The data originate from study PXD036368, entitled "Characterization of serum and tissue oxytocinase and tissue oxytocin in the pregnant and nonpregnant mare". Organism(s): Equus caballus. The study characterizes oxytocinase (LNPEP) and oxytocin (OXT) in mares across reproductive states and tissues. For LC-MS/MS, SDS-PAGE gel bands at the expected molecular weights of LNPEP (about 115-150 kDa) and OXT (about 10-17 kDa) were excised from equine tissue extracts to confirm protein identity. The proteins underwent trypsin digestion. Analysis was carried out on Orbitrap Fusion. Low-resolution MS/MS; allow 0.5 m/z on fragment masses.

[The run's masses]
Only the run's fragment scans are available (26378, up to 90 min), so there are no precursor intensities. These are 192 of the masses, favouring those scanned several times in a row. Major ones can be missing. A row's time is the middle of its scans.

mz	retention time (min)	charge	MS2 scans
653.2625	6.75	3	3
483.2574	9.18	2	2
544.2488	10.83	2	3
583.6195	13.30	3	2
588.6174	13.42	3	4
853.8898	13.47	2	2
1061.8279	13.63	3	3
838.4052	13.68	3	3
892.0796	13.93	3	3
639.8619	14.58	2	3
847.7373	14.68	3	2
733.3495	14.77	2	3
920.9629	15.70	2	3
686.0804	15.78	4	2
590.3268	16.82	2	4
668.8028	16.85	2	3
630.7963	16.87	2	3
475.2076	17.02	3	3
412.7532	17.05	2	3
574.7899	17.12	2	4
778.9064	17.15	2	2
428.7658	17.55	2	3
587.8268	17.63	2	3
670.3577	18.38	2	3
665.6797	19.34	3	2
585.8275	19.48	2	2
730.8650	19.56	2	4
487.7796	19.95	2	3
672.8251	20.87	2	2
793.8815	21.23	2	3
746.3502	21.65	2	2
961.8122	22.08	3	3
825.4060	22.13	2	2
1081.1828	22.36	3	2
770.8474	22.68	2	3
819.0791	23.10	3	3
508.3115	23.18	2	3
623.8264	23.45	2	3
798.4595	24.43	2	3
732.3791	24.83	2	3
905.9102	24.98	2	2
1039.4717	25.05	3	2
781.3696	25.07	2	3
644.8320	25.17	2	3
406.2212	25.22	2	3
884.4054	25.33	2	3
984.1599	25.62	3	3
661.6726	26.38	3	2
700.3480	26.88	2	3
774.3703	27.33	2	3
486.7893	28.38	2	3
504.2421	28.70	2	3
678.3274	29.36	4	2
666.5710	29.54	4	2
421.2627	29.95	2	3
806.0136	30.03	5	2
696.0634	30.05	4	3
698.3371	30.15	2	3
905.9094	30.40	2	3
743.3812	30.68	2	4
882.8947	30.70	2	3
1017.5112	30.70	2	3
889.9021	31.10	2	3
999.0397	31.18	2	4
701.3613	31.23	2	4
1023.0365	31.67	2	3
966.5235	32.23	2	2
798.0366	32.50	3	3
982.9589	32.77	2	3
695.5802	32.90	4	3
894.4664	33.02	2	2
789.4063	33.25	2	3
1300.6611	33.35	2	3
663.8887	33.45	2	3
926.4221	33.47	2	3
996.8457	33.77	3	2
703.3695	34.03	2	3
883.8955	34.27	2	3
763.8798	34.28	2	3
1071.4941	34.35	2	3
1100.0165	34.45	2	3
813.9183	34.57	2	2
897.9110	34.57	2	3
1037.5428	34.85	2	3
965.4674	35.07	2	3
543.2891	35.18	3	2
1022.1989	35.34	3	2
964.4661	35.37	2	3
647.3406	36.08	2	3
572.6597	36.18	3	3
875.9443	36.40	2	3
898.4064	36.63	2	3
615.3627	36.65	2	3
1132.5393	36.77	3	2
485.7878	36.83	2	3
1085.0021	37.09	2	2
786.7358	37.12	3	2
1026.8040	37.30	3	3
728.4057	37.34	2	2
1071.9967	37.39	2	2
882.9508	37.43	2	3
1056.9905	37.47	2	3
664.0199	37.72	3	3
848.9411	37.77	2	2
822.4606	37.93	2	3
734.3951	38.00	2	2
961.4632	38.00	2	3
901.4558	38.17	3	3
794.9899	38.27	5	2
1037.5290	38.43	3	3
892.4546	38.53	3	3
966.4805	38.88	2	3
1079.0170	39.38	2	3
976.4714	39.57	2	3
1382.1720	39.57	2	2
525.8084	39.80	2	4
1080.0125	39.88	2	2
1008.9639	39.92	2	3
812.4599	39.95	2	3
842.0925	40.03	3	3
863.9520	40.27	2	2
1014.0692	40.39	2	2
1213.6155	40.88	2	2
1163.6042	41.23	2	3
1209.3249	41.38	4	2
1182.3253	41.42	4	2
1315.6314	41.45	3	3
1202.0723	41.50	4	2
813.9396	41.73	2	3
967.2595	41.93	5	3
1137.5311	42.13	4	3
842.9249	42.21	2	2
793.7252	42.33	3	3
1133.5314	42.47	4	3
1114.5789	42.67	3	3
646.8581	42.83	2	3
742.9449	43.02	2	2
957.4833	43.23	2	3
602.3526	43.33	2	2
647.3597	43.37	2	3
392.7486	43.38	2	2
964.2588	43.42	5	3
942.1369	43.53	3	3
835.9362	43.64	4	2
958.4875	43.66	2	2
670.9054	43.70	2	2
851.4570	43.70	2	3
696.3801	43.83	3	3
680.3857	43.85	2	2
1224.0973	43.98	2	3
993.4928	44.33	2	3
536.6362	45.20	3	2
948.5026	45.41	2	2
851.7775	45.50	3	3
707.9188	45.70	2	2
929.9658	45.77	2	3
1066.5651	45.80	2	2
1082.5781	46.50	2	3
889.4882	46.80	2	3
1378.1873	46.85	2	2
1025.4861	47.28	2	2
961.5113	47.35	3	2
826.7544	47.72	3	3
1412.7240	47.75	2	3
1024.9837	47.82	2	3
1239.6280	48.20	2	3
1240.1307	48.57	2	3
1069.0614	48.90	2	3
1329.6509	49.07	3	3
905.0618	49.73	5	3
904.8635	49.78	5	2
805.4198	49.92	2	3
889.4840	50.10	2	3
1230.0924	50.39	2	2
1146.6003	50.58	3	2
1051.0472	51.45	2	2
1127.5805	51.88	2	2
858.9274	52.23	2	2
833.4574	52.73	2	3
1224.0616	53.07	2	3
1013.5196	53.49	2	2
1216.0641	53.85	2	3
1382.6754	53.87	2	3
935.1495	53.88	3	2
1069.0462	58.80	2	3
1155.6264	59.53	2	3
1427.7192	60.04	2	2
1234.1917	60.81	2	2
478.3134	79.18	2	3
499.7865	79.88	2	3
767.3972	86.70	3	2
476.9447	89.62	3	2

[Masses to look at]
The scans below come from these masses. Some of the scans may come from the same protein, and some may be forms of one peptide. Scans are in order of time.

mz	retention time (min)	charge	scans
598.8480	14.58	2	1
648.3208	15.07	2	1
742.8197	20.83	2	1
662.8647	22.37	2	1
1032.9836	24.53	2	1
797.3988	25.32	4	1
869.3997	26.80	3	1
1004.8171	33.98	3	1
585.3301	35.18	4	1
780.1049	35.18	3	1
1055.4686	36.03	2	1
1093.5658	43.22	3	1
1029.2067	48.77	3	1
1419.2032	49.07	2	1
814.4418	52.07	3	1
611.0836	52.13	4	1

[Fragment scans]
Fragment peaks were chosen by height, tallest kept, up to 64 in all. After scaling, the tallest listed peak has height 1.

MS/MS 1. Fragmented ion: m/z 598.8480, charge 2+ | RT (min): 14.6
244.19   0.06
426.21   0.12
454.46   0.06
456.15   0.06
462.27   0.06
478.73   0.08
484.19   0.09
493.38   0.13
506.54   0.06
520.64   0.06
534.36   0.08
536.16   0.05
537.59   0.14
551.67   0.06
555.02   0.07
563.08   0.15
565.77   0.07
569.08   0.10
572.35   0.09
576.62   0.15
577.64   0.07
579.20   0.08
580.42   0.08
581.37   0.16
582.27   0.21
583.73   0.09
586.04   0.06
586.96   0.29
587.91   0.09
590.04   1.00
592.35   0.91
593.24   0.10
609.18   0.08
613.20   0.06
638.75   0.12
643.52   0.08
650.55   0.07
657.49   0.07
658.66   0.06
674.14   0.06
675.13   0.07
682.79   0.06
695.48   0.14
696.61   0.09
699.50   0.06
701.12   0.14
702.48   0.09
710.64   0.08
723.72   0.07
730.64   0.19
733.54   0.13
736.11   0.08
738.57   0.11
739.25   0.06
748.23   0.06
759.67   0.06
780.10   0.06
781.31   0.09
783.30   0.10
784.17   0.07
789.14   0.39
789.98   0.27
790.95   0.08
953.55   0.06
ID: ETDGVLKPLPK - 99%
Protein: Alanine--tRNA ligase (AARS1, F6XX28)
Labelled peaks:
244.19   0.06 <y2>
426.21   0.12 <y8 2+>
454.46   0.06 <y4>
456.15   0.06 <?>
462.27   0.06 <?>
478.73   0.08 <?>
484.19   0.09 <b5-H2O or y9 2+>
493.38   0.13 <?>
506.54   0.06 <?>
520.64   0.06 <?>
534.36   0.08 <y10 2+>
536.16   0.05 <?>
537.59   0.14 <?>
551.67   0.06 <?>
555.02   0.07 <?>
563.08   0.15 <?>
565.77   0.07 <?>
569.08   0.10 <?>
572.35   0.09 <?>
576.62   0.15 <?>
577.64   0.07 <?>
579.20   0.08 <?>
580.42   0.08 <?>
581.37   0.16 <?>
582.27   0.21 <y5>
583.73   0.09 <?>
586.04   0.06 <?>
586.96   0.29 <?>
587.91   0.09 <?>
590.04   1.00 <parent-H2O 2+>
592.35   0.91 <?>
593.24   0.10 <?>
609.18   0.08 <?>
613.20   0.06 <?>
638.75   0.12 <?>
643.52   0.08 <?>
650.55   0.07 <?>
657.49   0.07 <?>
658.66   0.06 <?>
674.14   0.06 <?>
675.13   0.07 <?>
682.79   0.06 <?>
695.48   0.14 <y6>
696.61   0.09 <?>
699.50   0.06 <?>
701.12   0.14 <?>
702.48   0.09 <?>
710.64   0.08 <?>
723.72   0.07 <?>
730.64   0.19 <?>
733.54   0.13 <?>
736.11   0.08 <?>
738.57   0.11 <?>
739.25   0.06 <?>
748.23   0.06 <?>
759.67   0.06 <?>
780.10   0.06 <?>
781.31   0.09 <?>
783.30   0.10 <?>
784.17   0.07 <?>
789.14   0.39 <?>
789.98   0.27 <?>
790.95   0.08 <?>
953.55   0.06 <b9>

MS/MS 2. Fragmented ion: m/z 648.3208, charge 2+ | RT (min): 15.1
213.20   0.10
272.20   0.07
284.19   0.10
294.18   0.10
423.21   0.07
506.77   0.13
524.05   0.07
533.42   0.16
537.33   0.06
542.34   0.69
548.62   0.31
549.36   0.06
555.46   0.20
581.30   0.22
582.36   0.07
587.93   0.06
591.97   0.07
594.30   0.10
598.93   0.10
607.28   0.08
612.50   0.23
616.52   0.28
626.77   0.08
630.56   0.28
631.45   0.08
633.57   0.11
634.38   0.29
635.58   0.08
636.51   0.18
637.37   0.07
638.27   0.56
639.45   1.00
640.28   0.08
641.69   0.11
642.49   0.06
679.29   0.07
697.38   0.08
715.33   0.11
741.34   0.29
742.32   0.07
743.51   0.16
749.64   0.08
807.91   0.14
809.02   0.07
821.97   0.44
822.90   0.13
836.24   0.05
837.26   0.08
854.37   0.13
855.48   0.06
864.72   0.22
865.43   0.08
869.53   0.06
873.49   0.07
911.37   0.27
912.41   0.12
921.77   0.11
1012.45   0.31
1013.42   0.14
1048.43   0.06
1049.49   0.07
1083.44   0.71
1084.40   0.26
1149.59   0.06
ID: IVATGLC[Carbamidomethyl]GTEM[Oxidation]K - 99%
Protein: Alcohol dehydrogenase 6 (LOC111772844, A0A3Q2I1E6)
Labelled peaks:
213.20   0.10 <b2>
272.20   0.07 <?>
284.19   0.10 <b3>
294.18   0.10 <y2>
423.21   0.07 <y3>
506.77   0.13 <y9 2+>
524.05   0.07 <?>
533.42   0.16 <y10-H2O 2+>
537.33   0.06 <b6-H2O>
542.34   0.69 <y10 2+>
548.62   0.31 <?>
549.36   0.06 <?>
555.46   0.20 <b6>
581.30   0.22 <y5>
582.36   0.07 <y5 M+1>
587.93   0.06 <?>
591.97   0.07 <y11 2+>
594.30   0.10 <?>
598.93   0.10 <?>
607.28   0.08 <?>
612.50   0.23 <?>
616.52   0.28 <?>
626.77   0.08 <?>
630.56   0.28 <?>
631.45   0.08 <?>
633.57   0.11 <?>
634.38   0.29 <?>
635.58   0.08 <?>
636.51   0.18 <?>
637.37   0.07 <?>
638.27   0.56 <?>
639.45   1.00 <parent-H2O 2+>
640.28   0.08 <?>
641.69   0.11 <?>
642.49   0.06 <?>
679.29   0.07 <?>
697.38   0.08 <b7-H2O>
715.33   0.11 <b7>
741.34   0.29 <y6>
742.32   0.07 <y6 M+1>
743.51   0.16 <?>
749.64   0.08 <?>
807.91   0.14 <?>
809.02   0.07 <?>
821.97   0.44 <?>
822.90   0.13 <?>
836.24   0.05 <?>
837.26   0.08 <y7-NH3>
854.37   0.13 <y7>
855.48   0.06 <?>
864.72   0.22 <?>
865.43   0.08 <?>
869.53   0.06 <?>
873.49   0.07 <b9>
911.37   0.27 <y8>
912.41   0.12 <y8 M+1>
921.77   0.11 <?>
1012.45   0.31 <y9>
1013.42   0.14 <y9 M+1>
1048.43   0.06 <?>
1049.49   0.07 <?>
1083.44   0.71 <y10>
1084.40   0.26 <y10 M+1>
1149.59   0.06 <b11>

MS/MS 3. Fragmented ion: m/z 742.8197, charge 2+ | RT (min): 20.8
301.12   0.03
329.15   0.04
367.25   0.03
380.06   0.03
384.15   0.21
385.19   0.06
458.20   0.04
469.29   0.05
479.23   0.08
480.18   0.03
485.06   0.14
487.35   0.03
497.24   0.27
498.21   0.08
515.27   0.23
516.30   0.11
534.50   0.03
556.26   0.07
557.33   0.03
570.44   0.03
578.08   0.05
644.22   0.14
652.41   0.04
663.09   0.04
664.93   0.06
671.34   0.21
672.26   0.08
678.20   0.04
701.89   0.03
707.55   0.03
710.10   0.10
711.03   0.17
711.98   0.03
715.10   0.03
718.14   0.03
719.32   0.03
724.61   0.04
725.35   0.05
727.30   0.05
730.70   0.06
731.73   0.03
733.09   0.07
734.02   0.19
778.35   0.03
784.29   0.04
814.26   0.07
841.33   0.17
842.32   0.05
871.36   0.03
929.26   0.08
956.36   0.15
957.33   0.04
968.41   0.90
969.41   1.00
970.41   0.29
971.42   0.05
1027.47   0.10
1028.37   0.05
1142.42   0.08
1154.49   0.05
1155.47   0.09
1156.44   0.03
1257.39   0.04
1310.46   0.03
ID: VGADDADGIDM[Oxidation]AYR - 99%
Protein: Alanine--tRNA ligase (AARS1, F6XX28)
Labelled peaks:
301.12   0.03 <?>
329.15   0.04 <?>
367.25   0.03 <?>
380.06   0.03 <?>
384.15   0.21 <?>
385.19   0.06 <?>
458.20   0.04 <b5>
469.29   0.05 <?>
479.23   0.08 <?>
480.18   0.03 <?>
485.06   0.14 <?>
487.35   0.03 <?>
497.24   0.27 <?>
498.21   0.08 <?>
515.27   0.23 <?>
516.30   0.11 <?>
534.50   0.03 <?>
556.26   0.07 <y4>
557.33   0.03 <y4 M+1>
570.44   0.03 <?>
578.08   0.05 <?>
644.22   0.14 <b7>
652.41   0.04 <?>
663.09   0.04 <?>
664.93   0.06 <?>
671.34   0.21 <y5>
672.26   0.08 <y5 M+1>
678.20   0.04 <?>
701.89   0.03 <?>
707.55   0.03 <?>
710.10   0.10 <?>
711.03   0.17 <?>
711.98   0.03 <?>
715.10   0.03 <?>
718.14   0.03 <?>
719.32   0.03 <?>
724.61   0.04 <?>
725.35   0.05 <?>
727.30   0.05 <?>
730.70   0.06 <?>
731.73   0.03 <?>
733.09   0.07 <?>
734.02   0.19 <parent-H2O 2+>
778.35   0.03 <?>
784.29   0.04 <y6>
814.26   0.07 <b9>
841.33   0.17 <y7>
842.32   0.05 <y7 M+1>
871.36   0.03 <?>
929.26   0.08 <b10>
956.36   0.15 <y8>
957.33   0.04 <y8 M+1>
968.41   0.90 <?>
969.41   1.00 <?>
970.41   0.29 <?>
971.42   0.05 <?>
1027.47   0.10 <y9>
1028.37   0.05 <y9 M+1>
1142.42   0.08 <y10>
1154.49   0.05 <?>
1155.47   0.09 <?>
1156.44   0.03 <?>
1257.39   0.04 <y11>
1310.46   0.03 <?>

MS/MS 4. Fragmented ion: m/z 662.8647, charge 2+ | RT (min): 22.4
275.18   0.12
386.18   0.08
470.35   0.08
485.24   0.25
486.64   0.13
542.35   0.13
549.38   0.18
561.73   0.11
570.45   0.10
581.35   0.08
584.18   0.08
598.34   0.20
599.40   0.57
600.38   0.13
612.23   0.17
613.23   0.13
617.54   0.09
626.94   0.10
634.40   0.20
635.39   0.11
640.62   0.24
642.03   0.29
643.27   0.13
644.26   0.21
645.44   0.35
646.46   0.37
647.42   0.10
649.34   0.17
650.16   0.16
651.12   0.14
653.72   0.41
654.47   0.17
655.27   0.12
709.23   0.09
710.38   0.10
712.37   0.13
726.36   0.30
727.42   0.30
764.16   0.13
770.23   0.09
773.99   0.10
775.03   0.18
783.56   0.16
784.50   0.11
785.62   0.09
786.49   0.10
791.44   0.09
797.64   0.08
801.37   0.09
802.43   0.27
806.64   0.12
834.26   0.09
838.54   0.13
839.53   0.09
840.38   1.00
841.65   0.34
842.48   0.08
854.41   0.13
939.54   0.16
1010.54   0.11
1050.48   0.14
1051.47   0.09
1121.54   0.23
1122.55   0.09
ID: NAEAVLQGPGLAGK - 99%
Protein: Protein flightless-1 homolog (FLII, A0A9L0RT52)
Labelled peaks:
275.18   0.12 <y3>
386.18   0.08 <b4>
470.35   0.08 <y10 2+>
485.24   0.25 <b5>
486.64   0.13 <?>
542.35   0.13 <y6>
549.38   0.18 <?>
561.73   0.11 <?>
570.45   0.10 <y12 2+ or a6>
581.35   0.08 <b6-NH3 or y7-H2O>
584.18   0.08 <?>
598.34   0.20 <b6>
599.40   0.57 <y7>
600.38   0.13 <y7 M+1>
612.23   0.17 <?>
613.23   0.13 <?>
617.54   0.09 <?>
626.94   0.10 <?>
634.40   0.20 <?>
635.39   0.11 <?>
640.62   0.24 <?>
642.03   0.29 <?>
643.27   0.13 <?>
644.26   0.21 <?>
645.44   0.35 <?>
646.46   0.37 <?>
647.42   0.10 <?>
649.34   0.17 <?>
650.16   0.16 <?>
651.12   0.14 <?>
653.72   0.41 <parent-H2O 2+>
654.47   0.17 <?>
655.27   0.12 <?>
709.23   0.09 <?>
710.38   0.10 <y8-NH3>
712.37   0.13 <?>
726.36   0.30 <b7>
727.42   0.30 <y8>
764.16   0.13 <?>
770.23   0.09 <?>
773.99   0.10 <?>
775.03   0.18 <?>
783.56   0.16 <?>
784.50   0.11 <?>
785.62   0.09 <?>
786.49   0.10 <?>
791.44   0.09 <?>
797.64   0.08 <?>
801.37   0.09 <?>
802.43   0.27 <?>
806.64   0.12 <?>
834.26   0.09 <?>
838.54   0.13 <?>
839.53   0.09 <?>
840.38   1.00 <y9>
841.65   0.34 <?>
842.48   0.08 <?>
854.41   0.13 <?>
939.54   0.16 <y10>
1010.54   0.11 <y11>
1050.48   0.14 <b11>
1051.47   0.09 <b11 M+1>
1121.54   0.23 <b12>
1122.55   0.09 <b12 M+1>

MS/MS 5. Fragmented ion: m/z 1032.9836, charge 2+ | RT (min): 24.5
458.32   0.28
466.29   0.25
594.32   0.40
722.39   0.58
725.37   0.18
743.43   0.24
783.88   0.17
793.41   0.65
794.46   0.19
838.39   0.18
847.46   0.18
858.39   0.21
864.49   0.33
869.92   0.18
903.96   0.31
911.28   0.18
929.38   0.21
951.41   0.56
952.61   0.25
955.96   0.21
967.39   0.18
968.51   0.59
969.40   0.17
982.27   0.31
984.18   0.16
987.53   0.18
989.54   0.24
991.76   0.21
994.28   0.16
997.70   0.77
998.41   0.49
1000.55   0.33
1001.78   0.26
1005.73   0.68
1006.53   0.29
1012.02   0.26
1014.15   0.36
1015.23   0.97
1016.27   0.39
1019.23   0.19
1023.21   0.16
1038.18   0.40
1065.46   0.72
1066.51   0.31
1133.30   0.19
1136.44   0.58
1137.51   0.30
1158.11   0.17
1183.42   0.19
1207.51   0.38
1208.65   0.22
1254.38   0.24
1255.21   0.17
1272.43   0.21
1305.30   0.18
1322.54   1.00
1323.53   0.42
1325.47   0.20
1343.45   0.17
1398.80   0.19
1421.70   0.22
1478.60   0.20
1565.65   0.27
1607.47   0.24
ID: EELQSGVDAANSAAQQYQR - 99%
Protein: Ras GTPase-activating-like protein IQGAP1 (IQGAP1, A0A9L0TPB9)
Labelled peaks:
458.32   0.28 <?>
466.29   0.25 <y3>
594.32   0.40 <y4>
722.39   0.58 <y5>
725.37   0.18 <b7-H2O>
743.43   0.24 <b7>
783.88   0.17 <?>
793.41   0.65 <y6>
794.46   0.19 <y6 M+1>
838.39   0.18 <?>
847.46   0.18 <y16 2+ or y7-NH3>
858.39   0.21 <b8>
864.49   0.33 <y7>
869.92   0.18 <?>
903.96   0.31 <y17 2+>
911.28   0.18 <?>
929.38   0.21 <b9>
951.41   0.56 <y8>
952.61   0.25 <?>
955.96   0.21 <?>
967.39   0.18 <?>
968.51   0.59 <y18 2+>
969.40   0.17 <?>
982.27   0.31 <?>
984.18   0.16 <?>
987.53   0.18 <?>
989.54   0.24 <?>
991.76   0.21 <?>
994.28   0.16 <?>
997.70   0.77 <?>
998.41   0.49 <?>
1000.55   0.33 <b10>
1001.78   0.26 <?>
1005.73   0.68 <?>
1006.53   0.29 <?>
1012.02   0.26 <?>
1014.15   0.36 <?>
1015.23   0.97 <?>
1016.27   0.39 <?>
1019.23   0.19 <?>
1023.21   0.16 <?>
1038.18   0.40 <?>
1065.46   0.72 <y9>
1066.51   0.31 <y9 M+1>
1133.30   0.19 <?>
1136.44   0.58 <y10>
1137.51   0.30 <y10 M+1>
1158.11   0.17 <?>
1183.42   0.19 <b12-H2O>
1207.51   0.38 <y11>
1208.65   0.22 <y11 M+1>
1254.38   0.24 <?>
1255.21   0.17 <?>
1272.43   0.21 <b13>
1305.30   0.18 <?>
1322.54   1.00 <y12>
1323.53   0.42 <y12 M+1>
1325.47   0.20 <?>
1343.45   0.17 <b14>
1398.80   0.19 <?>
1421.70   0.22 <y13>
1478.60   0.20 <y14>
1565.65   0.27 <y15>
1607.47   0.24 <?>

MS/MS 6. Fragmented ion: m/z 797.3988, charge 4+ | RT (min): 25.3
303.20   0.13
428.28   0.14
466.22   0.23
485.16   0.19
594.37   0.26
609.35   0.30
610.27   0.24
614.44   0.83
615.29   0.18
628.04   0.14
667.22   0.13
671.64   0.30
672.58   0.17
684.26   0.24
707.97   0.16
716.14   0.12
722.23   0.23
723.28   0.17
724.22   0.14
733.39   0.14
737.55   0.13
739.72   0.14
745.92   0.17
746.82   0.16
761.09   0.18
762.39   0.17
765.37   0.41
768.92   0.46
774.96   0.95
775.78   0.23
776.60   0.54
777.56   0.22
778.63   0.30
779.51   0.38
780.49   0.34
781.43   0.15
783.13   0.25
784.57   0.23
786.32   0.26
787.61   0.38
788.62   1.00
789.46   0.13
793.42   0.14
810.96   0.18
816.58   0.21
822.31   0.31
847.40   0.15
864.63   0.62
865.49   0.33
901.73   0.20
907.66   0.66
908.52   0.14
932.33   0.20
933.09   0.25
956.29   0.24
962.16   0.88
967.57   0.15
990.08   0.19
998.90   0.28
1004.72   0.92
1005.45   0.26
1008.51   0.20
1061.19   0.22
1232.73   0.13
ID: RQGGQAGPLQKEELQSGVDAANSAAQQYQR with an M+1 precursor - 99%
Protein: Ras GTPase-activating-like protein IQGAP1 (IQGAP1, A0A9L0TPB9)
Labelled peaks:
303.20   0.13 <y2>
428.28   0.14 <?>
466.22   0.23 <y3>
485.16   0.19 <?>
594.37   0.26 <y4>
609.35   0.30 <?>
610.27   0.24 <?>
614.44   0.83 <?>
615.29   0.18 <?>
628.04   0.14 <?>
667.22   0.13 <?>
671.64   0.30 <?>
672.58   0.17 <?>
684.26   0.24 <b20 3+>
707.97   0.16 <b21 3+>
716.14   0.12 <?>
722.23   0.23 <y5>
723.28   0.17 <?>
724.22   0.14 <?>
733.39   0.14 <?>
737.55   0.13 <?>
739.72   0.14 <?>
745.92   0.17 <b22 3+>
746.82   0.16 <?>
761.09   0.18 <?>
762.39   0.17 <?>
765.37   0.41 <?>
768.92   0.46 <?>
774.96   0.95 <?>
775.78   0.23 <?>
776.60   0.54 <?>
777.56   0.22 <?>
778.63   0.30 <?>
779.51   0.38 <?>
780.49   0.34 <?>
781.43   0.15 <?>
783.13   0.25 <?>
784.57   0.23 <?>
786.32   0.26 <?>
787.61   0.38 <?>
788.62   1.00 <?>
789.46   0.13 <?>
793.42   0.14 <y6>
810.96   0.18 <b15 2+>
816.58   0.21 <?>
822.31   0.31 <b25 3+>
847.40   0.15 <?>
864.63   0.62 <y7>
865.49   0.33 <?>
901.73   0.20 <?>
907.66   0.66 <b27 3+>
908.52   0.14 <?>
932.33   0.20 <?>
933.09   0.25 <?>
956.29   0.24 <?>
962.16   0.88 <?>
967.57   0.15 <?>
990.08   0.19 <b19 2+>
998.90   0.28 <?>
1004.72   0.92 <?>
1005.45   0.26 <?>
1008.51   0.20 <?>
1061.19   0.22 <b21 2+>
1232.73   0.13 <b25 2+ or b12-H2O>

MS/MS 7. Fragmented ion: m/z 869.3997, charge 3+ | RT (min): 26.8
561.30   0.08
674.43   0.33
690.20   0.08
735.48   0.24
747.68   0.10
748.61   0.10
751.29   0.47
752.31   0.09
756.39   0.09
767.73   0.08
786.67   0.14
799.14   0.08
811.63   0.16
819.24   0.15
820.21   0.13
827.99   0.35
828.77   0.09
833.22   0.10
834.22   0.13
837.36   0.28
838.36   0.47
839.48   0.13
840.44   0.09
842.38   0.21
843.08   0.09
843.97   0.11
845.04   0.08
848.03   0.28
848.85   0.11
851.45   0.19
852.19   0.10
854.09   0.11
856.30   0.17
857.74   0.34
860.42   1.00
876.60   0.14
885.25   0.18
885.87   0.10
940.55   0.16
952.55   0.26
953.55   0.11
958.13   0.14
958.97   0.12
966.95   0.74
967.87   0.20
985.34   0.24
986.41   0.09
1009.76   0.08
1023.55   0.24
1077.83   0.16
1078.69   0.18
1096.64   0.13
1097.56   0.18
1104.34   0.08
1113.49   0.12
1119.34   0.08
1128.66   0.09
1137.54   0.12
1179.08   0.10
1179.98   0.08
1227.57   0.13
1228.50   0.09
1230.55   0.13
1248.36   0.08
ID: GKDIFIYDGQNQNQM[Oxidation]SPSSEGFK - 99%
Protein: Leukocyte surface antigen CD47 (CD47, A0A3Q2H238)
Labelled peaks:
561.30   0.08 <b5>
674.43   0.33 <b6>
690.20   0.08 <b12 2+>
735.48   0.24 <y13 2+>
747.68   0.10 <?>
748.61   0.10 <?>
751.29   0.47 <y7>
752.31   0.09 <y7 M+1>
756.39   0.09 <?>
767.73   0.08 <?>
786.67   0.14 <?>
799.14   0.08 <?>
811.63   0.16 <b14 2+>
819.24   0.15 <?>
820.21   0.13 <?>
827.99   0.35 <y15 2+>
828.77   0.09 <?>
833.22   0.10 <?>
834.22   0.13 <?>
837.36   0.28 <b7>
838.36   0.47 <y8>
839.48   0.13 <y8 M+1>
840.44   0.09 <?>
842.38   0.21 <?>
843.08   0.09 <?>
843.97   0.11 <?>
845.04   0.08 <?>
848.03   0.28 <?>
848.85   0.11 <?>
851.45   0.19 <?>
852.19   0.10 <?>
854.09   0.11 <?>
856.30   0.17 <?>
857.74   0.34 <?>
860.42   1.00 <?>
876.60   0.14 <?>
885.25   0.18 <?>
885.87   0.10 <y16 2+>
940.55   0.16 <?>
952.55   0.26 <?>
953.55   0.11 <?>
958.13   0.14 <?>
958.97   0.12 <?>
966.95   0.74 <y17 2+>
967.87   0.20 <?>
985.34   0.24 <y9>
986.41   0.09 <y9 M+1>
1009.76   0.08 <?>
1023.55   0.24 <y18 2+>
1077.83   0.16 <?>
1078.69   0.18 <?>
1096.64   0.13 <?>
1097.56   0.18 <?>
1104.34   0.08 <?>
1113.49   0.12 <y10>
1119.34   0.08 <?>
1128.66   0.09 <b20 2+>
1137.54   0.12 <b10>
1179.08   0.10 <?>
1179.98   0.08 <?>
1227.57   0.13 <y11>
1228.50   0.09 <y11 M+1>
1230.55   0.13 <b22 2+>
1248.36   0.08 <?>

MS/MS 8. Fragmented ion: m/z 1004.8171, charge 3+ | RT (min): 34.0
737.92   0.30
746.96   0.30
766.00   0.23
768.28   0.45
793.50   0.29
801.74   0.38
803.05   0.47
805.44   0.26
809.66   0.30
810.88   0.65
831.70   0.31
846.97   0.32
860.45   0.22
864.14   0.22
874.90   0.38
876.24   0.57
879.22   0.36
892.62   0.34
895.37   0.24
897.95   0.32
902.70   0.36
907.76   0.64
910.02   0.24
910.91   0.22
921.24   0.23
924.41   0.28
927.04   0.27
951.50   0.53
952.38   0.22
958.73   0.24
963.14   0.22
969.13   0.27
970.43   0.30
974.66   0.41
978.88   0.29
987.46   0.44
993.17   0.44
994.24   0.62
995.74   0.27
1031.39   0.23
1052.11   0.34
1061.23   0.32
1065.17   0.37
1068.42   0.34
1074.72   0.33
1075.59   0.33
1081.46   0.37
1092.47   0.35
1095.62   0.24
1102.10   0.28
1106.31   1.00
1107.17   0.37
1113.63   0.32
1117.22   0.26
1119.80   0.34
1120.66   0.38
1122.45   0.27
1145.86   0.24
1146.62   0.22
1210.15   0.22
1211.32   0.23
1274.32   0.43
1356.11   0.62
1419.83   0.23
ID: [Gln->pyro-Glu]-QGGQAGPLQKEELQSGVDAANSAAQQYQR - 90%
Protein: Ras GTPase-activating-like protein IQGAP1 (IQGAP1, A0A9L0TPB9)
Labelled peaks:
737.92   0.30 <?>
746.96   0.30 <?>
766.00   0.23 <?>
768.28   0.45 <b15 2+>
793.50   0.29 <y6>
801.74   0.38 <?>
803.05   0.47 <?>
805.44   0.26 <?>
809.66   0.30 <?>
810.88   0.65 <?>
831.70   0.31 <?>
846.97   0.32 <?>
860.45   0.22 <?>
864.14   0.22 <?>
874.90   0.38 <?>
876.24   0.57 <?>
879.22   0.36 <?>
892.62   0.34 <?>
895.37   0.24 <?>
897.95   0.32 <?>
902.70   0.36 <?>
907.76   0.64 <?>
910.02   0.24 <?>
910.91   0.22 <?>
921.24   0.23 <?>
924.41   0.28 <?>
927.04   0.27 <?>
951.50   0.53 <y8>
952.38   0.22 <y8 M+1>
958.73   0.24 <?>
963.14   0.22 <?>
969.13   0.27 <?>
970.43   0.30 <?>
974.66   0.41 <b20 2+>
978.88   0.29 <?>
987.46   0.44 <?>
993.17   0.44 <?>
994.24   0.62 <?>
995.74   0.27 <?>
1031.39   0.23 <b21 2+>
1052.11   0.34 <?>
1061.23   0.32 <?>
1065.17   0.37 <?>
1068.42   0.34 <?>
1074.72   0.33 <?>
1075.59   0.33 <?>
1081.46   0.37 <?>
1092.47   0.35 <?>
1095.62   0.24 <?>
1102.10   0.28 <?>
1106.31   1.00 <?>
1107.17   0.37 <?>
1113.63   0.32 <?>
1117.22   0.26 <?>
1119.80   0.34 <?>
1120.66   0.38 <?>
1122.45   0.27 <?>
1145.86   0.24 <?>
1146.62   0.22 <?>
1210.15   0.22 <b25 2+>
1211.32   0.23 <?>
1274.32   0.43 <b26 2+>
1356.11   0.62 <b27 2+>
1419.83   0.23 <b28 2+>

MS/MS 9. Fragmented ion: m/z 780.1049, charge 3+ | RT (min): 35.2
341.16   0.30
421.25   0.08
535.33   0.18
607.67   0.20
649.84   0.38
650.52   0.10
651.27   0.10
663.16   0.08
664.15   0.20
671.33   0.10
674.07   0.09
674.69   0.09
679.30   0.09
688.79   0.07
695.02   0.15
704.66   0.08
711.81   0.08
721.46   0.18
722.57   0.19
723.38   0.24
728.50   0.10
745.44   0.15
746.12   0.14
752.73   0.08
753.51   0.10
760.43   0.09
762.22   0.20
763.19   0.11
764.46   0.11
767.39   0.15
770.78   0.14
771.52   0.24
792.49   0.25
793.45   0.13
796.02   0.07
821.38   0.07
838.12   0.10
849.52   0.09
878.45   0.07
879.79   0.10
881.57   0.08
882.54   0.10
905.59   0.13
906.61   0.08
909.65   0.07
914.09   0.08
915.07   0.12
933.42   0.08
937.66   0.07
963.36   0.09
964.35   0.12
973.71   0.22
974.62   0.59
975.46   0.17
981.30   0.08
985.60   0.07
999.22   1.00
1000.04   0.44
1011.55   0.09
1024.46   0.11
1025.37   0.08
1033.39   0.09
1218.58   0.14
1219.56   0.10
ID: AAIHWKPGAPLAIEEIEVAPPK with an M+1 precursor - 90%
Protein: Alcohol dehydrogenase 6 (LOC111772844, A0A3Q2I1E6)
Labelled peaks:
341.16   0.30 <y3>
421.25   0.08 <?>
535.33   0.18 <?>
607.67   0.20 <b12 2+>
649.84   0.38 <?>
650.52   0.10 <?>
651.27   0.10 <?>
663.16   0.08 <?>
664.15   0.20 <b13 2+>
671.33   0.10 <?>
674.07   0.09 <?>
674.69   0.09 <?>
679.30   0.09 <?>
688.79   0.07 <?>
695.02   0.15 <?>
704.66   0.08 <?>
711.81   0.08 <?>
721.46   0.18 <?>
722.57   0.19 <?>
723.38   0.24 <?>
728.50   0.10 <b14 2+>
745.44   0.15 <?>
746.12   0.14 <?>
752.73   0.08 <?>
753.51   0.10 <y7>
760.43   0.09 <?>
762.22   0.20 <?>
763.19   0.11 <?>
764.46   0.11 <?>
767.39   0.15 <y15 2+>
770.78   0.14 <?>
771.52   0.24 <?>
792.49   0.25 <?>
793.45   0.13 <?>
796.02   0.07 <?>
821.38   0.07 <?>
838.12   0.10 <?>
849.52   0.09 <b16 2+>
878.45   0.07 <?>
879.79   0.10 <?>
881.57   0.08 <?>
882.54   0.10 <y8>
905.59   0.13 <?>
906.61   0.08 <?>
909.65   0.07 <?>
914.09   0.08 <b17 2+>
915.07   0.12 <?>
933.42   0.08 <?>
937.66   0.07 <?>
963.36   0.09 <?>
964.35   0.12 <?>
973.71   0.22 <?>
974.62   0.59 <?>
975.46   0.17 <?>
981.30   0.08 <?>
985.60   0.07 <?>
999.22   1.00 <b19 2+>
1000.04   0.44 <?>
1011.55   0.09 <y9>
1024.46   0.11 <?>
1025.37   0.08 <?>
1033.39   0.09 <?>
1218.58   0.14 <?>
1219.56   0.10 <?>

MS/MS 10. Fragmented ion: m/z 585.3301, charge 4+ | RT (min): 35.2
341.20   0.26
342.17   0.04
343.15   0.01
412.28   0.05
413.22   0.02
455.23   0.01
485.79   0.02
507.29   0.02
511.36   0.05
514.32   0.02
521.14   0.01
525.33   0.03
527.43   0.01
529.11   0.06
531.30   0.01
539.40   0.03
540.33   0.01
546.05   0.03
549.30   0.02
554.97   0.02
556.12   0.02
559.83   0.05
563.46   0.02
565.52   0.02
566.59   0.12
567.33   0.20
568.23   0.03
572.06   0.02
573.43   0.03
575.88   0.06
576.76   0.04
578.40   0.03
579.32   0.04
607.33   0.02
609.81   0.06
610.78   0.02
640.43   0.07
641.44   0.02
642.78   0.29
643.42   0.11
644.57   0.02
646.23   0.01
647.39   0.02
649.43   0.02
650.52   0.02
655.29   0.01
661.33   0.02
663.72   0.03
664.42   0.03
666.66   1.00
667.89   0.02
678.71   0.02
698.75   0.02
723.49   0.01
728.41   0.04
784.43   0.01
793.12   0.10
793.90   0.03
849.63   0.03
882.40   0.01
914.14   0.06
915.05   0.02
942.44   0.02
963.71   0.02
ID: AAIHWKPGAPLAIEEIEVAPPK with an M+1 precursor - 99%
Protein: Alcohol dehydrogenase 6 (LOC111772844, A0A3Q2I1E6)
Labelled peaks:
341.20   0.26 <y3>
342.17   0.04 <?>
343.15   0.01 <?>
412.28   0.05 <y4>
413.22   0.02 <y4 M+1>
455.23   0.01 <?>
485.79   0.02 <?>
507.29   0.02 <?>
511.36   0.05 <y5>
514.32   0.02 <?>
521.14   0.01 <?>
525.33   0.03 <?>
527.43   0.01 <?>
529.11   0.06 <?>
531.30   0.01 <?>
539.40   0.03 <?>
540.33   0.01 <?>
546.05   0.03 <?>
549.30   0.02 <?>
554.97   0.02 <?>
556.12   0.02 <?>
559.83   0.05 <?>
563.46   0.02 <?>
565.52   0.02 <?>
566.59   0.12 <b16 3+>
567.33   0.20 <?>
568.23   0.03 <?>
572.06   0.02 <?>
573.43   0.03 <?>
575.88   0.06 <?>
576.76   0.04 <?>
578.40   0.03 <?>
579.32   0.04 <b5>
607.33   0.02 <?>
609.81   0.06 <?>
610.78   0.02 <?>
640.43   0.07 <y6>
641.44   0.02 <y6 M+1>
642.78   0.29 <b18 3+>
643.42   0.11 <?>
644.57   0.02 <?>
646.23   0.01 <?>
647.39   0.02 <?>
649.43   0.02 <?>
650.52   0.02 <?>
655.29   0.01 <?>
661.33   0.02 <?>
663.72   0.03 <?>
664.42   0.03 <?>
666.66   1.00 <b19 3+>
667.89   0.02 <?>
678.71   0.02 <?>
698.75   0.02 <?>
723.49   0.01 <?>
728.41   0.04 <b14 2+>
784.43   0.01 <?>
793.12   0.10 <b15 2+>
793.90   0.03 <?>
849.63   0.03 <b16 2+>
882.40   0.01 <?>
914.14   0.06 <b17 2+>
915.05   0.02 <?>
942.44   0.02 <?>
963.71   0.02 <b18 2+>

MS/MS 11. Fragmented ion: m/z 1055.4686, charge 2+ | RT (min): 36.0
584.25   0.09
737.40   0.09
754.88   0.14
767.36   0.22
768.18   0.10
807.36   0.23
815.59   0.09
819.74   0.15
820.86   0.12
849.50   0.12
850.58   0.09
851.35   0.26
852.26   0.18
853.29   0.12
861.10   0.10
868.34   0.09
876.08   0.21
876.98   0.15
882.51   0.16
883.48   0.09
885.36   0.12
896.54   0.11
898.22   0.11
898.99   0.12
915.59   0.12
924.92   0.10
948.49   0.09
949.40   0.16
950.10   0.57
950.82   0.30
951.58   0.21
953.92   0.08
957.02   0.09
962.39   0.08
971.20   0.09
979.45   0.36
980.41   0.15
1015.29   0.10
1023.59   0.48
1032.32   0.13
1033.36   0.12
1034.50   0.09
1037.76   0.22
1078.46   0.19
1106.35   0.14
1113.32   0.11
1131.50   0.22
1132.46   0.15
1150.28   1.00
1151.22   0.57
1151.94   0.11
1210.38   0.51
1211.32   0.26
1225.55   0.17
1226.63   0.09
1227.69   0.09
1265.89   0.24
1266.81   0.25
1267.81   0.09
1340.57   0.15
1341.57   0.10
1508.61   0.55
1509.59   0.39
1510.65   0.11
ID: GGGWDEPADFVQNSM[Oxidation]QLSR - 99%
Protein: Ras GTPase-activating-like protein IQGAP1 (IQGAP1, A0A9L0TPB9)
Labelled peaks:
584.25   0.09 <b6-H2O>
737.40   0.09 <y6>
754.88   0.14 <y13 2+>
767.36   0.22 <?>
768.18   0.10 <?>
807.36   0.23 <?>
815.59   0.09 <?>
819.74   0.15 <?>
820.86   0.12 <?>
849.50   0.12 <?>
850.58   0.09 <?>
851.35   0.26 <y7>
852.26   0.18 <?>
853.29   0.12 <?>
861.10   0.10 <?>
868.34   0.09 <?>
876.08   0.21 <?>
876.98   0.15 <?>
882.51   0.16 <?>
883.48   0.09 <?>
885.36   0.12 <b9>
896.54   0.11 <?>
898.22   0.11 <?>
898.99   0.12 <?>
915.59   0.12 <?>
924.92   0.10 <?>
948.49   0.09 <?>
949.40   0.16 <?>
950.10   0.57 <?>
950.82   0.30 <?>
951.58   0.21 <?>
953.92   0.08 <?>
957.02   0.09 <?>
962.39   0.08 <y8-NH3>
971.20   0.09 <?>
979.45   0.36 <y8>
980.41   0.15 <y8 M+1>
1015.29   0.10 <?>
1023.59   0.48 <?>
1032.32   0.13 <b10>
1033.36   0.12 <?>
1034.50   0.09 <?>
1037.76   0.22 <?>
1078.46   0.19 <y9>
1106.35   0.14 <?>
1113.32   0.11 <b11-H2O>
1131.50   0.22 <b11>
1132.46   0.15 <b11 M+1>
1150.28   1.00 <?>
1151.22   0.57 <?>
1151.94   0.11 <?>
1210.38   0.51 <?>
1211.32   0.26 <?>
1225.55   0.17 <y10>
1226.63   0.09 <y10 M+1>
1227.69   0.09 <?>
1265.89   0.24 <?>
1266.81   0.25 <?>
1267.81   0.09 <?>
1340.57   0.15 <y11>
1341.57   0.10 <y11 M+1>
1508.61   0.55 <y13>
1509.59   0.39 <y13 M+1>
1510.65   0.11 <?>

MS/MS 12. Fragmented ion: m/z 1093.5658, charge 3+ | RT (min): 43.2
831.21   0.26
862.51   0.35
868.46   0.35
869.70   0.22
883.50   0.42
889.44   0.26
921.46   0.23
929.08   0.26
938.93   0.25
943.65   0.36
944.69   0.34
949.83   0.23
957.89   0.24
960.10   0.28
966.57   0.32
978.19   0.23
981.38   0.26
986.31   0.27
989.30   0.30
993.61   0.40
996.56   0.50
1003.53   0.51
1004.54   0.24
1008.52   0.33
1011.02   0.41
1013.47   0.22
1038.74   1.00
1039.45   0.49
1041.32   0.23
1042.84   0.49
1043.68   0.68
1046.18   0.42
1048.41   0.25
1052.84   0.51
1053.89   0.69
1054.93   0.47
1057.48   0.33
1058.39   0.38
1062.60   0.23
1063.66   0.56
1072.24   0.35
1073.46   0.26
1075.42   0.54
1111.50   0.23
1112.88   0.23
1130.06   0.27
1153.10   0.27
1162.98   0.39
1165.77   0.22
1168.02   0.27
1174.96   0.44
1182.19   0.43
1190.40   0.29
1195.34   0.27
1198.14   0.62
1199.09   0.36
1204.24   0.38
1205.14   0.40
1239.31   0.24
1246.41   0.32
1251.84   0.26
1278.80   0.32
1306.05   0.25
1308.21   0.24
ID: no peptide assigned

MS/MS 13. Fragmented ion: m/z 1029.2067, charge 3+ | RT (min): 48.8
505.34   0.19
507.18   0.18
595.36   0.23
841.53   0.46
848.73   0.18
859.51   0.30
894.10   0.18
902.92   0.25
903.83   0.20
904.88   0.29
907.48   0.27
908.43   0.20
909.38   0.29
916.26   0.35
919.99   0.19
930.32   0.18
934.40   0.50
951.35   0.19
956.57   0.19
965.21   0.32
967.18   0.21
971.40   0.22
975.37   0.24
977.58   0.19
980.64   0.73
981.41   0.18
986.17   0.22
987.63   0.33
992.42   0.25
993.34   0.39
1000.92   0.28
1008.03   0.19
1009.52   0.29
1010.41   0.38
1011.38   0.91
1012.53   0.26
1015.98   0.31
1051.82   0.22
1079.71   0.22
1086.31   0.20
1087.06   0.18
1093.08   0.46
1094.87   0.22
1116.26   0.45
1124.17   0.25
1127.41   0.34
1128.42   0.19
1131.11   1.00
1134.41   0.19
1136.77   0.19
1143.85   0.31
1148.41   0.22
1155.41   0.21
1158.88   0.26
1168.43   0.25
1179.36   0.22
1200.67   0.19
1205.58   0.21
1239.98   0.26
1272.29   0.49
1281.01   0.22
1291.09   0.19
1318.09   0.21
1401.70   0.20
ID: EIADLGEALATAVIPQWQKDEFRENLK with an M+1 precursor - 90%
Protein: Alanine--tRNA ligase (AARS1, F6XX28)
Labelled peaks:
505.34   0.19 <?>
507.18   0.18 <?>
595.36   0.23 <?>
841.53   0.46 <?>
848.73   0.18 <y22 3+>
859.51   0.30 <y13 2+>
894.10   0.18 <?>
902.92   0.25 <?>
903.83   0.20 <?>
904.88   0.29 <?>
907.48   0.27 <?>
908.43   0.20 <?>
909.38   0.29 <?>
916.26   0.35 <y14 2+>
919.99   0.19 <?>
930.32   0.18 <?>
934.40   0.50 <?>
951.35   0.19 <?>
956.57   0.19 <?>
965.21   0.32 <?>
967.18   0.21 <?>
971.40   0.22 <?>
975.37   0.24 <?>
977.58   0.19 <?>
980.64   0.73 <?>
981.41   0.18 <?>
986.17   0.22 <y26 3+>
987.63   0.33 <?>
992.42   0.25 <?>
993.34   0.39 <?>
1000.92   0.28 <y16 2+>
1008.03   0.19 <?>
1009.52   0.29 <?>
1010.41   0.38 <?>
1011.38   0.91 <?>
1012.53   0.26 <?>
1015.98   0.31 <?>
1051.82   0.22 <y17 2+>
1079.71   0.22 <?>
1086.31   0.20 <?>
1087.06   0.18 <y18 2+>
1093.08   0.46 <?>
1094.87   0.22 <?>
1116.26   0.45 <?>
1124.17   0.25 <?>
1127.41   0.34 <?>
1128.42   0.19 <?>
1131.11   1.00 <b21-H2O 2+>
1134.41   0.19 <?>
1136.77   0.19 <?>
1143.85   0.31 <y19 2+>
1148.41   0.22 <?>
1155.41   0.21 <b12>
1158.88   0.26 <?>
1168.43   0.25 <?>
1179.36   0.22 <y20 2+>
1200.67   0.19 <?>
1205.58   0.21 <?>
1239.98   0.26 <?>
1272.29   0.49 <y22 2+>
1281.01   0.22 <?>
1291.09   0.19 <?>
1318.09   0.21 <?>
1401.70   0.20 <?>

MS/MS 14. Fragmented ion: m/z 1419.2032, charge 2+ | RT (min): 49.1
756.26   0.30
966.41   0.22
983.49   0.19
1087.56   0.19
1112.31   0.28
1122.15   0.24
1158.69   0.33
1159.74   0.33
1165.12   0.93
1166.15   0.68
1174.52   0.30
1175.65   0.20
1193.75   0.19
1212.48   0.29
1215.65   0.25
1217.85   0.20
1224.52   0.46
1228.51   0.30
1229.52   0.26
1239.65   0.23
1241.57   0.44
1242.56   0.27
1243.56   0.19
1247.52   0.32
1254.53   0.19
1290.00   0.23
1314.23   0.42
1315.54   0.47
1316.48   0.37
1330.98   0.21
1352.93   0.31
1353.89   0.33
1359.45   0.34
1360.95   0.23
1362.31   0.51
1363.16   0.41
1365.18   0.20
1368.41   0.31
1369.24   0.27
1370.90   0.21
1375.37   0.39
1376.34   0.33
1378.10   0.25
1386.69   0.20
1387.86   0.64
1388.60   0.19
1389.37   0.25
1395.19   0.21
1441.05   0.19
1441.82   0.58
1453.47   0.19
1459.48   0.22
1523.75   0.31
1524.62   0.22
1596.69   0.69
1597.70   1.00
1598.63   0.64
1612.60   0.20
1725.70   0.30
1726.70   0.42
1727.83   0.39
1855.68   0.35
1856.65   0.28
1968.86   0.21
ID: NPNAM[Oxidation]LVNLEEPLASTYQDVLYQAK - 90%
Protein: Ras GTPase-activating-like protein IQGAP1 (IQGAP1, A0A9L0TPB9)
Labelled peaks:
756.26   0.30 <b7>
966.41   0.22 <b9-NH3>
983.49   0.19 <b9>
1087.56   0.19 <?>
1112.31   0.28 <b10>
1122.15   0.24 <?>
1158.69   0.33 <?>
1159.74   0.33 <?>
1165.12   0.93 <?>
1166.15   0.68 <?>
1174.52   0.30 <?>
1175.65   0.20 <?>
1193.75   0.19 <?>
1212.48   0.29 <?>
1215.65   0.25 <?>
1217.85   0.20 <?>
1224.52   0.46 <b11-NH3>
1228.51   0.30 <y10>
1229.52   0.26 <y10 M+1>
1239.65   0.23 <?>
1241.57   0.44 <b11>
1242.56   0.27 <b11 M+1>
1243.56   0.19 <?>
1247.52   0.32 <?>
1254.53   0.19 <?>
1290.00   0.23 <?>
1314.23   0.42 <?>
1315.54   0.47 <y11>
1316.48   0.37 <y11 M+1>
1330.98   0.21 <?>
1352.93   0.31 <?>
1353.89   0.33 <?>
1359.45   0.34 <?>
1360.95   0.23 <?>
1362.31   0.51 <y24 2+>
1363.16   0.41 <?>
1365.18   0.20 <?>
1368.41   0.31 <?>
1369.24   0.27 <?>
1370.90   0.21 <?>
1375.37   0.39 <?>
1376.34   0.33 <?>
1378.10   0.25 <?>
1386.69   0.20 <y12>
1387.86   0.64 <?>
1388.60   0.19 <?>
1389.37   0.25 <?>
1395.19   0.21 <?>
1441.05   0.19 <?>
1441.82   0.58 <?>
1453.47   0.19 <?>
1459.48   0.22 <?>
1523.75   0.31 <?>
1524.62   0.22 <?>
1596.69   0.69 <y14>
1597.70   1.00 <?>
1598.63   0.64 <?>
1612.60   0.20 <?>
1725.70   0.30 <y15>
1726.70   0.42 <?>
1727.83   0.39 <?>
1855.68   0.35 <?>
1856.65   0.28 <?>
1968.86   0.21 <?>

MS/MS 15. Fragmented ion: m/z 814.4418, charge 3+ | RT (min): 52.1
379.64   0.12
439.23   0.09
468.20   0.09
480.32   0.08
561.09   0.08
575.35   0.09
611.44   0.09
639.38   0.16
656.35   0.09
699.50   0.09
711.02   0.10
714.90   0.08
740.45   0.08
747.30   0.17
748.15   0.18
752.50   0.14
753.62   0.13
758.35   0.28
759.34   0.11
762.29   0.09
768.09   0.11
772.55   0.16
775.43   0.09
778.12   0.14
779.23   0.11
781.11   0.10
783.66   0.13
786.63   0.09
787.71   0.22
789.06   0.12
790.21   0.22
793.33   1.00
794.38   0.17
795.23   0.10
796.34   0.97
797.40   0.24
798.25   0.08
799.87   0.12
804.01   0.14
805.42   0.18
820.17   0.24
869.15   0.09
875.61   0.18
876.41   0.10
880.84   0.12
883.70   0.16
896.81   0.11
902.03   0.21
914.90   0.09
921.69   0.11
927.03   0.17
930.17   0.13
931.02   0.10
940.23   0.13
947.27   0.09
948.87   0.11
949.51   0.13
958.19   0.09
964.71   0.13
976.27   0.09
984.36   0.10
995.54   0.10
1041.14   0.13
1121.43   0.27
ID: TVTDKFLAAIISSVDKIPYGM[Oxidation]R - 99%
Protein: Ras GTPase-activating-like protein IQGAP1 (IQGAP1, A0A9L0TPB9)
Labelled peaks:
379.64   0.12 <?>
439.23   0.09 <?>
468.20   0.09 <?>
480.32   0.08 <?>
561.09   0.08 <?>
575.35   0.09 <?>
611.44   0.09 <?>
639.38   0.16 <y5>
656.35   0.09 <?>
699.50   0.09 <?>
711.02   0.10 <?>
714.90   0.08 <b14-H2O 2+>
740.45   0.08 <?>
747.30   0.17 <?>
748.15   0.18 <y13 2+ or y20 3+>
752.50   0.14 <y6>
753.62   0.13 <?>
758.35   0.28 <?>
759.34   0.11 <?>
762.29   0.09 <?>
768.09   0.11 <?>
772.55   0.16 <?>
775.43   0.09 <?>
778.12   0.14 <?>
779.23   0.11 <?>
781.11   0.10 <?>
783.66   0.13 <y14 2+>
786.63   0.09 <?>
787.71   0.22 <?>
789.06   0.12 <?>
790.21   0.22 <?>
793.33   1.00 <?>
794.38   0.17 <?>
795.23   0.10 <?>
796.34   0.97 <?>
797.40   0.24 <?>
798.25   0.08 <?>
799.87   0.12 <?>
804.01   0.14 <?>
805.42   0.18 <b7>
820.17   0.24 <?>
869.15   0.09 <?>
875.61   0.18 <y16 2+>
876.41   0.10 <?>
880.84   0.12 <?>
883.70   0.16 <?>
896.81   0.11 <?>
902.03   0.21 <b17 2+>
914.90   0.09 <?>
921.69   0.11 <?>
927.03   0.17 <?>
930.17   0.13 <?>
931.02   0.10 <?>
940.23   0.13 <?>
947.27   0.09 <?>
948.87   0.11 <?>
949.51   0.13 <?>
958.19   0.09 <?>
964.71   0.13 <?>
976.27   0.09 <?>
984.36   0.10 <?>
995.54   0.10 <y8>
1041.14   0.13 <?>
1121.43   0.27 <y20 2+>

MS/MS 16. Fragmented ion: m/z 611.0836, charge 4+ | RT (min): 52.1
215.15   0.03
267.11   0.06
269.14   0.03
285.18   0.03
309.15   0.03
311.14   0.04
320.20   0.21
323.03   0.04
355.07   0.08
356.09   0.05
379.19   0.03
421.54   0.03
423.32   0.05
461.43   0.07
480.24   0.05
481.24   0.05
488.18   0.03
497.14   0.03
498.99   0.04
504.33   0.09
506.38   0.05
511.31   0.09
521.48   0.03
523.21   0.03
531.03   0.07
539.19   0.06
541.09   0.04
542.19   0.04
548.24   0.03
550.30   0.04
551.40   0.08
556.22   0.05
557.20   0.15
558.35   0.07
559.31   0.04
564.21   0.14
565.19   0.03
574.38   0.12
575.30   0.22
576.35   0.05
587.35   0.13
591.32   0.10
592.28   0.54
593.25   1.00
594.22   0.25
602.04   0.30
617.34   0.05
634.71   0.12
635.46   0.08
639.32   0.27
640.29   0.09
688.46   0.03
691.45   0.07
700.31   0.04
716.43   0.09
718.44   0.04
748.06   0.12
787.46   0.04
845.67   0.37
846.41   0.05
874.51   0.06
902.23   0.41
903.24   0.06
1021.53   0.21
ID: TVTDKFLAAIISSVDKIPYGM[Oxidation]R - 90%
Protein: Ras GTPase-activating-like protein IQGAP1 (IQGAP1, A0A9L0TPB9)
Labelled peaks:
215.15   0.03 <?>
267.11   0.06 <?>
269.14   0.03 <?>
285.18   0.03 <?>
309.15   0.03 <?>
311.14   0.04 <?>
320.20   0.21 <y5 2+>
323.03   0.04 <?>
355.07   0.08 <?>
356.09   0.05 <?>
379.19   0.03 <y3>
421.54   0.03 <?>
423.32   0.05 <?>
461.43   0.07 <?>
480.24   0.05 <?>
481.24   0.05 <?>
488.18   0.03 <?>
497.14   0.03 <?>
498.99   0.04 <?>
504.33   0.09 <?>
506.38   0.05 <?>
511.31   0.09 <?>
521.48   0.03 <?>
523.21   0.03 <?>
531.03   0.07 <?>
539.19   0.06 <?>
541.09   0.04 <?>
542.19   0.04 <y4>
548.24   0.03 <?>
550.30   0.04 <?>
551.40   0.08 <?>
556.22   0.05 <?>
557.20   0.15 <?>
558.35   0.07 <?>
559.31   0.04 <?>
564.21   0.14 <b16 3+>
565.19   0.03 <?>
574.38   0.12 <?>
575.30   0.22 <?>
576.35   0.05 <?>
587.35   0.13 <b11 2+>
591.32   0.10 <y10 2+>
592.28   0.54 <?>
593.25   1.00 <?>
594.22   0.25 <?>
602.04   0.30 <b17 3+>
617.34   0.05 <?>
634.71   0.12 <y11 2+>
635.46   0.08 <?>
639.32   0.27 <y5>
640.29   0.09 <y5 M+1>
688.46   0.03 <?>
691.45   0.07 <y12 2+>
700.31   0.04 <?>
716.43   0.09 <?>
718.44   0.04 <?>
748.06   0.12 <y13 2+ or y20 3+>
787.46   0.04 <b7-H2O>
845.67   0.37 <b16 2+>
846.41   0.05 <?>
874.51   0.06 <?>
902.23   0.41 <b17 2+>
903.24   0.06 <?>
1021.53   0.21 <?>

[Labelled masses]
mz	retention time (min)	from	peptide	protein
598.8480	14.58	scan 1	ETDGVLKPLPK	AARS1
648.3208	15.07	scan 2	IVATGLC[Carbamidomethyl]GTEM[Oxidation]K	Alcohol dehydrogenase 6 (A0A3Q2I1E6)
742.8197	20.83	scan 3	VGADDADGIDM[Oxidation]AYR	AARS1
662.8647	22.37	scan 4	NAEAVLQGPGLAGK	FLII
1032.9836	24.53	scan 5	EELQSGVDAANSAAQQYQR	IQGAP1
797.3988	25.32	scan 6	RQGGQAGPLQKEELQSGVDAANSAAQQYQR with an M+1 precursor	IQGAP1
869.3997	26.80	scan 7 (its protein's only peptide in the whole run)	GKDIFIYDGQNQNQM[Oxidation]SPSSEGFK	CD47 (rests on one peptide)
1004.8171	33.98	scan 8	[Gln->pyro-Glu]-QGGQAGPLQKEELQSGVDAANSAAQQYQR	IQGAP1
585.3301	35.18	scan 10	AAIHWKPGAPLAIEEIEVAPPK with an M+1 precursor	Alcohol dehydrogenase 6 (A0A3Q2I1E6)
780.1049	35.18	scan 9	AAIHWKPGAPLAIEEIEVAPPK with an M+1 precursor	Alcohol dehydrogenase 6 (A0A3Q2I1E6)
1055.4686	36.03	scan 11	GGGWDEPADFVQNSM[Oxidation]QLSR	IQGAP1
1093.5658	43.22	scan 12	unassigned	-
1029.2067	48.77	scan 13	EIADLGEALATAVIPQWQKDEFRENLK with an M+1 precursor	AARS1
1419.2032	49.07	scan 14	NPNAM[Oxidation]LVNLEEPLASTYQDVLYQAK	IQGAP1
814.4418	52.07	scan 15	TVTDKFLAAIISSVDKIPYGM[Oxidation]R	IQGAP1
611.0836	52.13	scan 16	TVTDKFLAAIISSVDKIPYGM[Oxidation]R	IQGAP1

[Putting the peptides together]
- Scans 1, 3 and 13: 3 peptides of Alanine--tRNA ligase (AARS1, F6XX28). These scans cover residues 273-283, 331-344 and 842-868 of its 1016 residues.
- Scans 2, 9 and 10: 2 peptides of Alcohol dehydrogenase 6 (LOC111772844, A0A3Q2I1E6). These scans cover residues 12-33 and 41-52 of its 429 residues.
- Scans 5, 6, 8, 11, 14, 15 and 16: 6 peptides of Ras GTPase-activating-like protein IQGAP1 (IQGAP1, A0A9L0TPB9). These scans cover residues 242-266, 358-387, 704-722 and 1112-1133 of its 1629 residues.